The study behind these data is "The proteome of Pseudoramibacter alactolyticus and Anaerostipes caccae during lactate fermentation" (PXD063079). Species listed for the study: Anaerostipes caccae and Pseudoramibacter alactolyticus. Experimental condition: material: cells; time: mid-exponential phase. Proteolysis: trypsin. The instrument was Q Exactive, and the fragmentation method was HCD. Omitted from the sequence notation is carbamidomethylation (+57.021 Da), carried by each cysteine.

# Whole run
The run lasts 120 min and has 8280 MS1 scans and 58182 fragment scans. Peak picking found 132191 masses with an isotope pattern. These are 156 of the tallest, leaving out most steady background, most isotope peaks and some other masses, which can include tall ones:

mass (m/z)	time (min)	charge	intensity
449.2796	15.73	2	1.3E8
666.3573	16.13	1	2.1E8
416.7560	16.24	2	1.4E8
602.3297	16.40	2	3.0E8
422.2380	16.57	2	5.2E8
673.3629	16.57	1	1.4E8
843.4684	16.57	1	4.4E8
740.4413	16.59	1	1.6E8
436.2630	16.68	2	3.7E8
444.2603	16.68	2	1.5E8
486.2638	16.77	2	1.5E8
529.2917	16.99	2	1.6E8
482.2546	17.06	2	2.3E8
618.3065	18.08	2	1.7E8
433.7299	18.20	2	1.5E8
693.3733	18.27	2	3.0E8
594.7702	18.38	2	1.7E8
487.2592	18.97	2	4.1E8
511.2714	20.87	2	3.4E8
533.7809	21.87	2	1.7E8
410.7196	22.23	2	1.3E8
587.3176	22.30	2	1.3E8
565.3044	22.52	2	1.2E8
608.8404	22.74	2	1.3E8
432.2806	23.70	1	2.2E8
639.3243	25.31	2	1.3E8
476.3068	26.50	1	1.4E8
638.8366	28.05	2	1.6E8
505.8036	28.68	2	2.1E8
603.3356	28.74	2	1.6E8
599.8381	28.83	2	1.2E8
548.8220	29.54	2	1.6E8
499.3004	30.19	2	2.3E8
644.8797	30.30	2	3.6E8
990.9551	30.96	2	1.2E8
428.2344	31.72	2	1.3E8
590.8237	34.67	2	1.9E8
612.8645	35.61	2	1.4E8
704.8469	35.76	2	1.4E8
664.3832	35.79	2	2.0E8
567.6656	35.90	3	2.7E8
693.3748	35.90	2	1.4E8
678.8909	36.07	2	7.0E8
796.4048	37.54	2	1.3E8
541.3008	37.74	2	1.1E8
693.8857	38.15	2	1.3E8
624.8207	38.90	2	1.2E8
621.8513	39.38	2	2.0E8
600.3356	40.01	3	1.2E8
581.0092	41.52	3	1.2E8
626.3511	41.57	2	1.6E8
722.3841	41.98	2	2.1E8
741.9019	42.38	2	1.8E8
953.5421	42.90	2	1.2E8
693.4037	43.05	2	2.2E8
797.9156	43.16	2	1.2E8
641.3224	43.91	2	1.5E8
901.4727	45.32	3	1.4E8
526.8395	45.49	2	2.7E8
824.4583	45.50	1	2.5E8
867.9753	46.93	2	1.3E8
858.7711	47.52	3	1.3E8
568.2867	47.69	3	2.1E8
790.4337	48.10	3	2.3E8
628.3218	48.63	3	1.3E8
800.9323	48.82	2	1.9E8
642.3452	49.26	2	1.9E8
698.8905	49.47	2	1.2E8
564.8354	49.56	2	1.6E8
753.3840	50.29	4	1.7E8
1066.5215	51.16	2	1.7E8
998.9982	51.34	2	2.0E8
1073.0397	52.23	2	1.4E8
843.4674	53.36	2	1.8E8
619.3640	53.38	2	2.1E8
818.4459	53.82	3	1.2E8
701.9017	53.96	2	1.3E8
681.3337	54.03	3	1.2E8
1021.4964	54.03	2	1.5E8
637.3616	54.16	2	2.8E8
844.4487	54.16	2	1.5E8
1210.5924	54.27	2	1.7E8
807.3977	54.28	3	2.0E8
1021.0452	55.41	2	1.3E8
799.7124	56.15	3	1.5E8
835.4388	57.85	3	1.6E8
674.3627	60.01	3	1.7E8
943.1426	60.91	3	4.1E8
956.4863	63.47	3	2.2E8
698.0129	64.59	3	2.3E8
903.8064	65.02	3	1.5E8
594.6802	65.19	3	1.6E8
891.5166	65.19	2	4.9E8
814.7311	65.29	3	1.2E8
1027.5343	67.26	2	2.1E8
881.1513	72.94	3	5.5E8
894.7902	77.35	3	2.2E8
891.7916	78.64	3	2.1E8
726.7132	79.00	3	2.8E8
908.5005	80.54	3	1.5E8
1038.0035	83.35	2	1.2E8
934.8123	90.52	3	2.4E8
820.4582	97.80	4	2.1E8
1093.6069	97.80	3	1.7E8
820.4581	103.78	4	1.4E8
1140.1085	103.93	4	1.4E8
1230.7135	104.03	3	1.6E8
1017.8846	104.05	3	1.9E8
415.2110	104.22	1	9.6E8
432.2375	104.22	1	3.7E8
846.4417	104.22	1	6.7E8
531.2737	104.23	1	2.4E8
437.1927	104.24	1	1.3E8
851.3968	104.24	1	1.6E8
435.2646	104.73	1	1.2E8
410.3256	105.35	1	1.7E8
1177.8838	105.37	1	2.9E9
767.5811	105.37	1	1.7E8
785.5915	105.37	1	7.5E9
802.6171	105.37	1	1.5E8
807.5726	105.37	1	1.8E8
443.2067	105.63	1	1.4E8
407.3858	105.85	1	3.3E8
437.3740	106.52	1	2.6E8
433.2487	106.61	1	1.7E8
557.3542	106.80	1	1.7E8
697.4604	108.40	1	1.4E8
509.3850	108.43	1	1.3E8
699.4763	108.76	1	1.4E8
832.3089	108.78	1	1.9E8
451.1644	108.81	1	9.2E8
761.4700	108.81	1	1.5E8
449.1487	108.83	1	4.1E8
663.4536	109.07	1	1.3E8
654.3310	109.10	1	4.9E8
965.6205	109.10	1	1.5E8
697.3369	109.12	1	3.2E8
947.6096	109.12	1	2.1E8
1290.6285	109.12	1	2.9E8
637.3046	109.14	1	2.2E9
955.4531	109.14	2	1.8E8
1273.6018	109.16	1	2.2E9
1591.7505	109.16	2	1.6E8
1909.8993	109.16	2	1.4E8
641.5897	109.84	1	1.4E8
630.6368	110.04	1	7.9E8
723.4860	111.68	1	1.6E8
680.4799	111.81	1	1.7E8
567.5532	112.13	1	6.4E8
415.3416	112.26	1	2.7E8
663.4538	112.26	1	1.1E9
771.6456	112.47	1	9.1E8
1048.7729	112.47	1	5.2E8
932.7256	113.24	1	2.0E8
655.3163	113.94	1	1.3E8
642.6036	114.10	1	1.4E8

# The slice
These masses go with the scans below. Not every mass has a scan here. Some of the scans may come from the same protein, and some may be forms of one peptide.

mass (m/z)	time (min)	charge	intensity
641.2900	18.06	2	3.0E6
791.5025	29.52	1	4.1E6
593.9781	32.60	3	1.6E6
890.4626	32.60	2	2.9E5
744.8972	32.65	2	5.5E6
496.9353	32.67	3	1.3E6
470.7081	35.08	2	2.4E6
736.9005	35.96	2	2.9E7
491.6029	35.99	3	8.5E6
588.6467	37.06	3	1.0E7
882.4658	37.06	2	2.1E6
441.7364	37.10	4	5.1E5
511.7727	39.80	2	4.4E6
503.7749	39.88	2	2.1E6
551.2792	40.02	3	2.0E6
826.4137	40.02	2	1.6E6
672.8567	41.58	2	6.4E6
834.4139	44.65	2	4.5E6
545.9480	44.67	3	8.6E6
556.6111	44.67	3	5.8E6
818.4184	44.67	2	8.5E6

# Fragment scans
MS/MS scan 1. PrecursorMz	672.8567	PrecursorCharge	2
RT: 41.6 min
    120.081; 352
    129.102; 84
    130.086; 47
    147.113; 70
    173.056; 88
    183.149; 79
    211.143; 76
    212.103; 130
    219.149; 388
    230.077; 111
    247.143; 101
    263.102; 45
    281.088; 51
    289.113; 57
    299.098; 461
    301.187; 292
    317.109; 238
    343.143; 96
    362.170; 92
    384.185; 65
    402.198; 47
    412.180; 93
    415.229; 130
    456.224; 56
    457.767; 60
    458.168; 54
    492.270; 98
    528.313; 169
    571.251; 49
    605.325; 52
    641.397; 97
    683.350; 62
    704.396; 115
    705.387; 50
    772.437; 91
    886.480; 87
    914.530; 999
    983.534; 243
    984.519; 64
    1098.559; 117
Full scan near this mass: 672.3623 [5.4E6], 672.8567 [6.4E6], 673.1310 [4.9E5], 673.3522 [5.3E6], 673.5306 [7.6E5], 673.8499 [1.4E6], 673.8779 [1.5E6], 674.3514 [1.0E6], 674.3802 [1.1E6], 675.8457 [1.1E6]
Potential peptides:
- VFDPNMILNPGK (99%)
From: Putative glycolate oxidase, subunit GlcD (HMP0721_1530, E6MHP5)
Labelled peaks:
imm(F)	120.081
y1-H2O	129.102
y1-NH3	130.086
y1	147.113
int(PN)	212.103
a2	219.149
b2	247.143
int(FD)	263.102
y3	301.187
int(PNM)	343.143
b3	362.170
y4	415.229
int(PNMI)	456.224
int(DPNM)	458.168
y9++	492.270
y5	528.313
y6	641.397
int(PNMILN)	683.350
y7	772.437
y8	886.480
y9	983.534
y10	1098.559

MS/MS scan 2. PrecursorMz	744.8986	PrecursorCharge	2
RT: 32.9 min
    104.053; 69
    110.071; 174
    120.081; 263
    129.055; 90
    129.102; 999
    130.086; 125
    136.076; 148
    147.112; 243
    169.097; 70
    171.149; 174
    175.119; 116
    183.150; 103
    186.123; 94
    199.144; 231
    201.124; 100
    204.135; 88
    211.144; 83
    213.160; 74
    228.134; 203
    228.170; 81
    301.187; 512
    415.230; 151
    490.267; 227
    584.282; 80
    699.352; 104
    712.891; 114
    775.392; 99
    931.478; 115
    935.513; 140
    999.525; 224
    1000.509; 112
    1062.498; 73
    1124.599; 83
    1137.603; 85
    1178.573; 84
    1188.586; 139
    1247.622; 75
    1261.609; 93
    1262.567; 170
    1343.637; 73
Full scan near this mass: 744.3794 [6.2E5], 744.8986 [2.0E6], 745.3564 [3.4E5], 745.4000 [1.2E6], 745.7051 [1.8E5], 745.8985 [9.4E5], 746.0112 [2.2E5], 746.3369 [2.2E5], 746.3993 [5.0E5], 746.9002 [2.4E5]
Compared with scan 1, the neutral mass is about 144.08 Da heavier. The peaks in common include scan 1's y1, y3 and y4.
Potential peptides:
- KVFDPNM[Oxidation]ILNPGK (99%)
From: Putative glycolate oxidase, subunit GlcD (HMP0721_1530, E6MHP5)
Labelled peaks:
imm(M)	104.053
imm(F)	120.081
y1-H2O	129.102
y1-NH3	130.086
y1	147.112
y2-H2O	186.123
y2	204.135
b2-NH3	211.144
b2	228.170
y3	301.187
y4	415.230
b4	490.267
int(PNM[Oxidation]ILN)	699.352
y9	999.525
b10	1188.586
y11	1261.609

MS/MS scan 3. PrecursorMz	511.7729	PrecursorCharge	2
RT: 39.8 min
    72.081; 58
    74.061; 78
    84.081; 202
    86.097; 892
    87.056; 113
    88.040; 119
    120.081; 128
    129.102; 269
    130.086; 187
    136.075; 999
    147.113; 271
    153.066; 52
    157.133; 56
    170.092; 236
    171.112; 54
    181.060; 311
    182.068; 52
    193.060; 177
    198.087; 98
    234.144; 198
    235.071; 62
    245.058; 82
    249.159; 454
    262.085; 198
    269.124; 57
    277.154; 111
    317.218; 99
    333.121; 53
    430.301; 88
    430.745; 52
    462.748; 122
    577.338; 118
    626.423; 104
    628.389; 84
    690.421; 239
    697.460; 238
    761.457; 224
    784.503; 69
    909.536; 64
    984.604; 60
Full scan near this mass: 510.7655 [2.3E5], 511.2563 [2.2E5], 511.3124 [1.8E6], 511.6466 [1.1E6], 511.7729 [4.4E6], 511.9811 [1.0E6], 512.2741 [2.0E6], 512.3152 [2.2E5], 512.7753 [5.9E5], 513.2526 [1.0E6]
Potential peptides:
- NM[Oxidation]ALM[Oxidation]LGIK (99%)
From: Putative glycolate oxidase, subunit GlcD (HMP0721_1530, E6MHP5)
Labelled peaks:
imm(K-NH3)	84.081
imm(L/I)	86.097
a1	87.056
y1-H2O	129.102
y1-NH3	130.086
y1	147.113
b2-CH4SO	198.087
b2-NH3	245.058
b2	262.085
b3-CH4SO	269.124
y3	317.218
b3	333.121
y4	430.301
y5	577.338
y6-CH4SO	626.423
y6	690.421
y7-CH4SO	697.460
y7	761.457

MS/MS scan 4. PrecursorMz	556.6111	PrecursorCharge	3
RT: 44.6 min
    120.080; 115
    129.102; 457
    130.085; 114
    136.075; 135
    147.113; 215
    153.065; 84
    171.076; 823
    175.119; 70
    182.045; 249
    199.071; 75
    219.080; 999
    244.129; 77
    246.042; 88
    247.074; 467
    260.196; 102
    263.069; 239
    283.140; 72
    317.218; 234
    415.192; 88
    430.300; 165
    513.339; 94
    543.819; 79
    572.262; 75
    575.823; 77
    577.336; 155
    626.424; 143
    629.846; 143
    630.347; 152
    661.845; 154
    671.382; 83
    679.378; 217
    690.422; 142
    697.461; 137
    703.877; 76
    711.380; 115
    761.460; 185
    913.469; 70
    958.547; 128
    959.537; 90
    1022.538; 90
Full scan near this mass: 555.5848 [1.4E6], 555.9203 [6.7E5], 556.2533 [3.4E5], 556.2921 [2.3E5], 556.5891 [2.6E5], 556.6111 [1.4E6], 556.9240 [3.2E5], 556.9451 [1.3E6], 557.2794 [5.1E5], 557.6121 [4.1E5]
Compared with scan 3, this peptide measures about 645.28 Da heavier. The peaks in common include that scan's y1, y3, y4, y5, y6 and y7.
Potential peptides:
- DMVGDKNM[Oxidation]ALM[Oxidation]LGIK (99%)
From: Putative glycolate oxidase, subunit GlcD (HMP0721_1530, E6MHP5)
Labelled peaks:
y1-H2O	129.102
y1-NH3	130.085
y1	147.113
a2	219.080
int(DK)	244.129
b2	247.074
y2	260.196
y3	317.218
int(GDKN)	415.192
y4	430.300
y5-CH4SO	513.339
y10-CH4SO++	543.819
y10++	575.823
y5	577.336
y6-CH4SO	626.424
y12-CH4SO++	629.846
y12-CH4SO++ iso1	630.347
y12++	661.845
y13-CH4SO++	679.378
y6	690.422
y7-CH4SO	697.461
y13++	711.380
y7	761.460
y9	1022.538

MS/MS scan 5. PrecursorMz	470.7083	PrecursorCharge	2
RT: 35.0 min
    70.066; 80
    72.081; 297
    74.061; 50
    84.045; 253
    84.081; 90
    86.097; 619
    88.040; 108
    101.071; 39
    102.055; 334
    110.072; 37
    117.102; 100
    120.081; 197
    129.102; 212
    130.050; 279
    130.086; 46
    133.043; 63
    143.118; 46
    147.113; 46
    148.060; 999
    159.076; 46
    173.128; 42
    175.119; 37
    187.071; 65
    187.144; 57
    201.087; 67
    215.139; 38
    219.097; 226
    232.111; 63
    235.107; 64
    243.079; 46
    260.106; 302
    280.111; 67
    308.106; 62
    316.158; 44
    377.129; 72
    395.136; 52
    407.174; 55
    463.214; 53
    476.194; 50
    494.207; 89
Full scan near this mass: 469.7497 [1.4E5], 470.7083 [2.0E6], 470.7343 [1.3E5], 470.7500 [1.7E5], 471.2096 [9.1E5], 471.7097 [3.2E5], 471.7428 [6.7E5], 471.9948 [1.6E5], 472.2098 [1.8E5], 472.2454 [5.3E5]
Potential peptides:
- VCFSLDAE (80%)
- anything else (20%)
From: Putative glycolate oxidase, subunit GlcD (HMP0721_1530, E6MHP5), if the peptide is right
Labelled peaks:
imm(V)	72.081
imm(E-H2O)	84.045
imm(L/I)	86.097
imm(D)	88.040
imm(E)	102.055
imm(F)	120.081
y1-H2O	130.050
imm(C(cam))	133.043
y1	148.060
int(DA-CO)	159.076
int(DA)	187.071
y2-H2O	201.087
y2	219.097
a2	232.111
int(FS)	235.107
b2	260.106
int(CF-CO)	280.111
int(CF)	308.106
int(CFS-H2O)	377.129
int(CFS)	395.136
b3	407.174
int(FSLD)	463.214
b4-H2O	476.194
b4	494.207

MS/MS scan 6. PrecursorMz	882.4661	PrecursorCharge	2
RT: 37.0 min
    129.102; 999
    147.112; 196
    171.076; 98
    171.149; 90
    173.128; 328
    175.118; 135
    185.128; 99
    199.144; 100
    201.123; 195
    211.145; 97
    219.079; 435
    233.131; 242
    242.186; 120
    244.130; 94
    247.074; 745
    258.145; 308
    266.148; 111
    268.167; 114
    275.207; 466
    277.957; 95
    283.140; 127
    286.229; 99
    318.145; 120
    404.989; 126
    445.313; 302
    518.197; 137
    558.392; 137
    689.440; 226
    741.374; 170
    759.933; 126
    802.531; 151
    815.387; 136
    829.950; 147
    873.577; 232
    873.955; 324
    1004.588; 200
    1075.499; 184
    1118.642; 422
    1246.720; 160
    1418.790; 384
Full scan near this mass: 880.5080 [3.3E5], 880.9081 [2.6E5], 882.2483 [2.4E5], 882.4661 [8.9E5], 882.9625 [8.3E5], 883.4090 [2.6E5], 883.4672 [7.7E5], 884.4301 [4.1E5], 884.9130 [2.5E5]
Compared with scan 4, this peptide measures about 96.11 Da heavier. Recurring here: that scan's b2 and y1. Shifted by that mass: scan 4's y9 to 1118.642 (y10 here).
Potential peptides:
- DMVGDKNMALMLGIKK (99%)
From: Putative glycolate oxidase, subunit GlcD (HMP0721_1530, E6MHP5)
Labelled peaks:
y1-H2O	129.102
y1	147.112
int(AL)	185.128
a2	219.079
int(IK)	242.186
int(DK)	244.130
b2	247.074
y2	275.207
a3	318.145
y4	445.313
b5	518.197
y5	558.392
y6	689.440
y7	802.531
precursor-NH3++	873.955
y9	1004.588
b10	1075.499
y10	1118.642
y11	1246.720
y13	1418.790

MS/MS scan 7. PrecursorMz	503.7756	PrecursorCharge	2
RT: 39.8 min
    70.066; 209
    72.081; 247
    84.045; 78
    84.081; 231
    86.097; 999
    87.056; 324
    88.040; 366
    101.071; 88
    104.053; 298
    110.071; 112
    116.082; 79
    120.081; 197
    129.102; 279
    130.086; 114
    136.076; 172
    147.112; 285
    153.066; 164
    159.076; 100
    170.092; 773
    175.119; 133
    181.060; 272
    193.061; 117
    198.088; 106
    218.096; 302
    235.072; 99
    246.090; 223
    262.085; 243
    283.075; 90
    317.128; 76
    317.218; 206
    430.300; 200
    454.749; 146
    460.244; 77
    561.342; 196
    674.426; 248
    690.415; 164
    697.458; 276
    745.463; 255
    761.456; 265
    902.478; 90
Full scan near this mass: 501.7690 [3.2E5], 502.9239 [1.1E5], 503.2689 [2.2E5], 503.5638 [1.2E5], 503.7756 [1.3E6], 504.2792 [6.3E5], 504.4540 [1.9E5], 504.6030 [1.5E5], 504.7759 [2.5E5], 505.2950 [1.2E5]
Against scan 3, this peptide measures about 15.99 Da lighter. The peaks in common include scan 3's y1, y3, y4, y6 and y7. Moved by the same mass: that scan's b2 to 246.090, b3 to 317.128.
Potential peptides:
- NMALM[Oxidation]LGIK (55%)
- NM[Oxidation]ALMLGIK (45%)
From: Putative glycolate oxidase, subunit GlcD (HMP0721_1530, E6MHP5)
Labelled peaks (top candidate):
imm(K-NH3)	84.081
imm(L/I)	86.097
a1	87.056
imm(M)	104.053
y1-H2O	129.102
y1-NH3	130.086
y1	147.112
a2	218.096
b2	246.090
b3	317.128
y3	317.218
y4	430.300
y6	690.415
y7-CH4SO	697.458
y7	761.456

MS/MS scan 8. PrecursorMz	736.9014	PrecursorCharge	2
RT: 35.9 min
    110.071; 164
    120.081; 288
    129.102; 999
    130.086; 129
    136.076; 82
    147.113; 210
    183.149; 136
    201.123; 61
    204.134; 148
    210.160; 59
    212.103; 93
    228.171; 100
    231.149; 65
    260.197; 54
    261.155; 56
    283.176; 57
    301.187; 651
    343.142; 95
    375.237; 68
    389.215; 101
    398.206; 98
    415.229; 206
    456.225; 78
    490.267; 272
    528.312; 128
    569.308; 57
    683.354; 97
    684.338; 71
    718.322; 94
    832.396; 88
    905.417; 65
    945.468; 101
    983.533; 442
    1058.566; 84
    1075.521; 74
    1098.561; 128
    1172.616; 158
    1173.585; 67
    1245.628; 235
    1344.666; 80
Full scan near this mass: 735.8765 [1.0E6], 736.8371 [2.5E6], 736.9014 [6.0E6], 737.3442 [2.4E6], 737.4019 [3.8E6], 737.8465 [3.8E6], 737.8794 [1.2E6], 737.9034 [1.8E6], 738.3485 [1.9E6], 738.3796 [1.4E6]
Against scan 2, this peptide measures about 15.99 Da lighter. The peaks in common include scan 2's b2, b4, y1, y2, y3 and y4. Shifted by that mass: scan 2's b10 to 1172.616, y9 to 983.533, y11 to 1245.628.
Potential peptides:
- KVFDPNMILNPGK (99%)
From: Putative glycolate oxidase, subunit GlcD (HMP0721_1530, E6MHP5)
Labelled peaks:
imm(F)	120.081
y1-H2O	129.102
y1-NH3	130.086
y1	147.113
y2	204.134
b2-H2O	210.160
int(PN)	212.103
b2	228.171
y3-H2O	283.176
y3	301.187
int(PNM)	343.142
b3	375.237
y4-NH3	398.206
y4	415.229
int(PNMI)	456.225
b4	490.267
y5	528.312
b5-H2O	569.308
b6-H2O	683.354
b6-NH3	684.338
b7	832.396
y9	983.533
b9	1058.566
y10	1098.561
b10	1172.616
y11	1245.628

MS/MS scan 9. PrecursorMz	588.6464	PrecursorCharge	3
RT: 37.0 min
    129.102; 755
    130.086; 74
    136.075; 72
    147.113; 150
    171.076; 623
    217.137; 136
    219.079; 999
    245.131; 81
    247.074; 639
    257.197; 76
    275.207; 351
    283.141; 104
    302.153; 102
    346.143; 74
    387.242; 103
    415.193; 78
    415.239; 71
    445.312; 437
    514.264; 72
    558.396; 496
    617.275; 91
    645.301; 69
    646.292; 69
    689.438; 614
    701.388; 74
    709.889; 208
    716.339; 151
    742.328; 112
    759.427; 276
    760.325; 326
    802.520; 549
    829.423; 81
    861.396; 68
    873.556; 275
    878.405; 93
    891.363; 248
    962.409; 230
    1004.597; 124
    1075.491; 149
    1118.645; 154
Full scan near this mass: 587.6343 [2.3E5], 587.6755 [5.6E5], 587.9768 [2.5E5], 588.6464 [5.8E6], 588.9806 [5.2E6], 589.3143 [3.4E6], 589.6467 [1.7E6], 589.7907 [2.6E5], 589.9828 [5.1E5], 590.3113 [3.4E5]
Same neutral mass as scan 6, in a different charge state and at about the same time. Recurring here: that scan's y1, y2, y4, y5, y6, y7, y9 and y10.
Potential peptides:
- DMVGDKNMALMLGIKK (99%)
From: Putative glycolate oxidase, subunit GlcD (HMP0721_1530, E6MHP5)
Labelled peaks:
y1-H2O	129.102
y1-NH3	130.086
y1	147.113
int(LM-CO)	217.137
a2	219.079
int(LM)	245.131
b2	247.074
y2-H2O	257.197
y2	275.207
int(MLG)	302.153
b3	346.143
int(GDKN)	415.193
int(LMLG)	415.239
y4	445.312
y5	558.396
b6	646.292
y6	689.438
y13-NH3++	701.388
y13++	709.889
y14++	759.427
b7	760.325
y7	802.520
y8	873.556
b8	891.363
b9	962.409
y9	1004.597
b10	1075.491
y10	1118.645

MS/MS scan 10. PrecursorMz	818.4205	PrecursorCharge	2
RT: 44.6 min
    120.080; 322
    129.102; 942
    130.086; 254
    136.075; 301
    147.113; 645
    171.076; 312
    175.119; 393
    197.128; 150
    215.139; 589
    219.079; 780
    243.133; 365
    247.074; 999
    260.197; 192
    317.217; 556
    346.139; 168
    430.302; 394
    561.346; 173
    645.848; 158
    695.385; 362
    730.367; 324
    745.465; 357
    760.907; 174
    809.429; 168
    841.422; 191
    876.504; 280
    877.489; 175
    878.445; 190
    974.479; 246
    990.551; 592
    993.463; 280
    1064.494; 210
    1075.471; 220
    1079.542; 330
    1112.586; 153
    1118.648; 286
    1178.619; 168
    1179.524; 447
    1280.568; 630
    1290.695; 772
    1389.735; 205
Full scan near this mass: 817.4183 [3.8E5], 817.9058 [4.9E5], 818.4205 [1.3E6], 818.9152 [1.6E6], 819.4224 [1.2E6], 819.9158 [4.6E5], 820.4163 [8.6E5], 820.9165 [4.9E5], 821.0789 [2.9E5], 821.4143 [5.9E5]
Relative to scan 4, the neutral mass is about 31.99 Da lighter. The peaks in common include scan 4's b2, y1, y2, y3 and y4. Moved by the same mass, divided by the ion's charge: scan 4's y9 to 990.551, y12++ to 645.848, y13++ to 695.385.
Potential peptides:
- DMVGDKNMALMLGIK (99%)
From: Putative glycolate oxidase, subunit GlcD (HMP0721_1530, E6MHP5)
Labelled peaks:
y1-H2O	129.102
y1-NH3	130.086
y1	147.113
a2	219.079
b2	247.074
y2	260.197
y3	317.217
b3	346.139
y4	430.302
y5	561.346
y12++	645.848
y13++	695.385
y7	745.465
y14++	760.907
y8	876.504
y9	990.551
b10	1075.471
y10	1118.648
y12	1290.695
y13	1389.735

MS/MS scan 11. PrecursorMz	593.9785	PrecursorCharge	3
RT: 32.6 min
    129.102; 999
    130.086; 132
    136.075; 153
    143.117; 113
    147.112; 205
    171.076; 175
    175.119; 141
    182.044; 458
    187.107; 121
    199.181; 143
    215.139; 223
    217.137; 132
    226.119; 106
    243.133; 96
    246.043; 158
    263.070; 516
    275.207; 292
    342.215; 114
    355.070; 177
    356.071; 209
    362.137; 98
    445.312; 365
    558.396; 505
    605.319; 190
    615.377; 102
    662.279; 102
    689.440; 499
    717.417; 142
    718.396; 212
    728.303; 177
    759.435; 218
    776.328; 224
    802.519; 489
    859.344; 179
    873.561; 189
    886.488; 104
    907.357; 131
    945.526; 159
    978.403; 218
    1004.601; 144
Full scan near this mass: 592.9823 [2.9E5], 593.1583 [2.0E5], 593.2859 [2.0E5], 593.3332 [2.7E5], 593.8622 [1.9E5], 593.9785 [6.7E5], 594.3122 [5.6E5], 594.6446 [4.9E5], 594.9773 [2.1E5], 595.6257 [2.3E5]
Against scan 6, the neutral mass is about 16.00 Da heavier. Recurring here: scan 6's y1, y2, y4, y5, y6, y7 and y9. Shifted by that mass: scan 6's b2 to 263.070.
Potential peptides:
- DM[Oxidation]VGDKNMALMLGIKK (99%)
From: Putative glycolate oxidase, subunit GlcD (HMP0721_1530, E6MHP5)
Labelled peaks:
y1-H2O	129.102
y1-NH3	130.086
y1	147.112
b2	263.070
y2	275.207
b3	362.137
y4	445.312
y5	558.396
b6	662.279
y6	689.440
y14++	759.435
b7	776.328
y7	802.519
y8	873.561
b8	907.357
b9	978.403
y9	1004.601

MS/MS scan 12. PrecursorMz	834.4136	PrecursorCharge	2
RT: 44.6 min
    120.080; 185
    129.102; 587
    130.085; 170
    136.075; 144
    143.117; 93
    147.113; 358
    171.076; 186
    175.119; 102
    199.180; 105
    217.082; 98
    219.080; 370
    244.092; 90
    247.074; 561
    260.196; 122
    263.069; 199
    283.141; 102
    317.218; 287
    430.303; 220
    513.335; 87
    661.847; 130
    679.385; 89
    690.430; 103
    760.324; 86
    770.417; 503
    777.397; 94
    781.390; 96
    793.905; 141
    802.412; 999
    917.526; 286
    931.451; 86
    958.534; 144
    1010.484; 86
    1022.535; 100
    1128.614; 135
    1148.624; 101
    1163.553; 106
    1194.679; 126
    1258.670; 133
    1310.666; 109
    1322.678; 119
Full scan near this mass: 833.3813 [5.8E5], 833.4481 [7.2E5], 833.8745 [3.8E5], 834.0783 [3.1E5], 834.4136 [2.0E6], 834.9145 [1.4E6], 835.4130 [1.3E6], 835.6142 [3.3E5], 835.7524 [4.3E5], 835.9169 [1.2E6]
Same neutral mass as scan 4, in a different charge state and at about the same time. The peaks in common include scan 4's b2, y1, y2, y3, y4, y9 and y12++.
Potential peptides:
- DMVGDKNM[Oxidation]ALM[Oxidation]LGIK (99%)
From: Putative glycolate oxidase, subunit GlcD (HMP0721_1530, E6MHP5)
Labelled peaks:
y1-H2O	129.102
y1-NH3	130.085
y1	147.113
a2	219.080
b2	247.074
y2	260.196
y3	317.218
y4	430.303
y5-CH4SO	513.335
y12++	661.847
b7	760.324
precursor-CH4SO++	802.412
y9-CH4SO	958.534
y9	1022.535
y12	1322.678

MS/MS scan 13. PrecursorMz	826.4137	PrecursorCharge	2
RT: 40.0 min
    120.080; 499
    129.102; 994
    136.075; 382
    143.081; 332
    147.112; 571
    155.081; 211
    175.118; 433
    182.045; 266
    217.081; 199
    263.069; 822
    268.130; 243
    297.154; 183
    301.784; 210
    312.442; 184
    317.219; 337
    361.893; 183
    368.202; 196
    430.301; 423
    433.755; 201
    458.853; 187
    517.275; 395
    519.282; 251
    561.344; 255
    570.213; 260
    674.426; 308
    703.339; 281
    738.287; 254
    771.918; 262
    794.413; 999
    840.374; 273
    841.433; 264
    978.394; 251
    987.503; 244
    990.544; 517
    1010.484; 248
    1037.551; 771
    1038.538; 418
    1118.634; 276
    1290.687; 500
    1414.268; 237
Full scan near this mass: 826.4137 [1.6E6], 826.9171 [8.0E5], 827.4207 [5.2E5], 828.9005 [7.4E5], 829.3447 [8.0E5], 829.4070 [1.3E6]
Relative to scan 4, the neutral mass is about 16.00 Da lighter. Shared peaks include that scan's y1, y3 and y4. Moved by the same mass: scan 4's y5 to 561.344, y6 to 674.426.
Potential peptides:
- DM[Oxidation]VGDKNMALMLGIK (99%)
From: Putative glycolate oxidase, subunit GlcD (HMP0721_1530, E6MHP5)
Labelled peaks:
y1-H2O	129.102
y1	147.112
b2	263.069
y3	317.219
y4	430.301
y5	561.344
y6	674.426
precursor-CH4SO++	794.413
b9	978.394
y9	990.544
y10	1118.634
y12	1290.687

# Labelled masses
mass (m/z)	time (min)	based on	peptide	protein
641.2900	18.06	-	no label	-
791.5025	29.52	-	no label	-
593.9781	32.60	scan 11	DM[Oxidation]VGDKNMALMLGIKK	Putative glycolate oxidase, subunit GlcD (E6MHP5)
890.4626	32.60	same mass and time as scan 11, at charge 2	DM[Oxidation]VGDKNMALMLGIKK	Putative glycolate oxidase, subunit GlcD (E6MHP5)
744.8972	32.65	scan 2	KVFDPNM[Oxidation]ILNPGK	Putative glycolate oxidase, subunit GlcD (E6MHP5)
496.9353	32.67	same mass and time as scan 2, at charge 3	KVFDPNM[Oxidation]ILNPGK	Putative glycolate oxidase, subunit GlcD (E6MHP5)
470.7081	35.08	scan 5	VCFSLDAE (uncertain)	Putative glycolate oxidase, subunit GlcD (E6MHP5), if the peptide is right
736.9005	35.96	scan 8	KVFDPNMILNPGK	Putative glycolate oxidase, subunit GlcD (E6MHP5)
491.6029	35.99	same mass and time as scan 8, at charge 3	KVFDPNMILNPGK	Putative glycolate oxidase, subunit GlcD (E6MHP5)
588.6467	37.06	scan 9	DMVGDKNMALMLGIKK	Putative glycolate oxidase, subunit GlcD (E6MHP5)
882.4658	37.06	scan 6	DMVGDKNMALMLGIKK	Putative glycolate oxidase, subunit GlcD (E6MHP5)
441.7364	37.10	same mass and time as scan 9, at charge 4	DMVGDKNMALMLGIKK	Putative glycolate oxidase, subunit GlcD (E6MHP5)
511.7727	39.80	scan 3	NM[Oxidation]ALM[Oxidation]LGIK	Putative glycolate oxidase, subunit GlcD (E6MHP5)
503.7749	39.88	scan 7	NMALM[Oxidation]LGIK (site uncertain)	Putative glycolate oxidase, subunit GlcD (E6MHP5)
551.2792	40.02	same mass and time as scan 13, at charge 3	DM[Oxidation]VGDKNMALMLGIK	Putative glycolate oxidase, subunit GlcD (E6MHP5)
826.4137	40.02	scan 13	DM[Oxidation]VGDKNMALMLGIK	Putative glycolate oxidase, subunit GlcD (E6MHP5)
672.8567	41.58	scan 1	VFDPNMILNPGK	Putative glycolate oxidase, subunit GlcD (E6MHP5)
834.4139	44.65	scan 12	DMVGDKNM[Oxidation]ALM[Oxidation]LGIK	Putative glycolate oxidase, subunit GlcD (E6MHP5)
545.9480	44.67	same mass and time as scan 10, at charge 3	DMVGDKNMALMLGIK	Putative glycolate oxidase, subunit GlcD (E6MHP5)
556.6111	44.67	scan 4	DMVGDKNM[Oxidation]ALM[Oxidation]LGIK	Putative glycolate oxidase, subunit GlcD (E6MHP5)
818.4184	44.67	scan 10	DMVGDKNMALMLGIK	Putative glycolate oxidase, subunit GlcD (E6MHP5)

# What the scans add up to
- Scans 1, 2, 3, 4, 6, 7, 8, 9, 10, 11, 12 and 13: 5 peptides of Putative glycolate oxidase, subunit GlcD (HMP0721_1530, E6MHP5). These scans cover residues 443-470 of its 478 residues. Scan 5 may belong here too.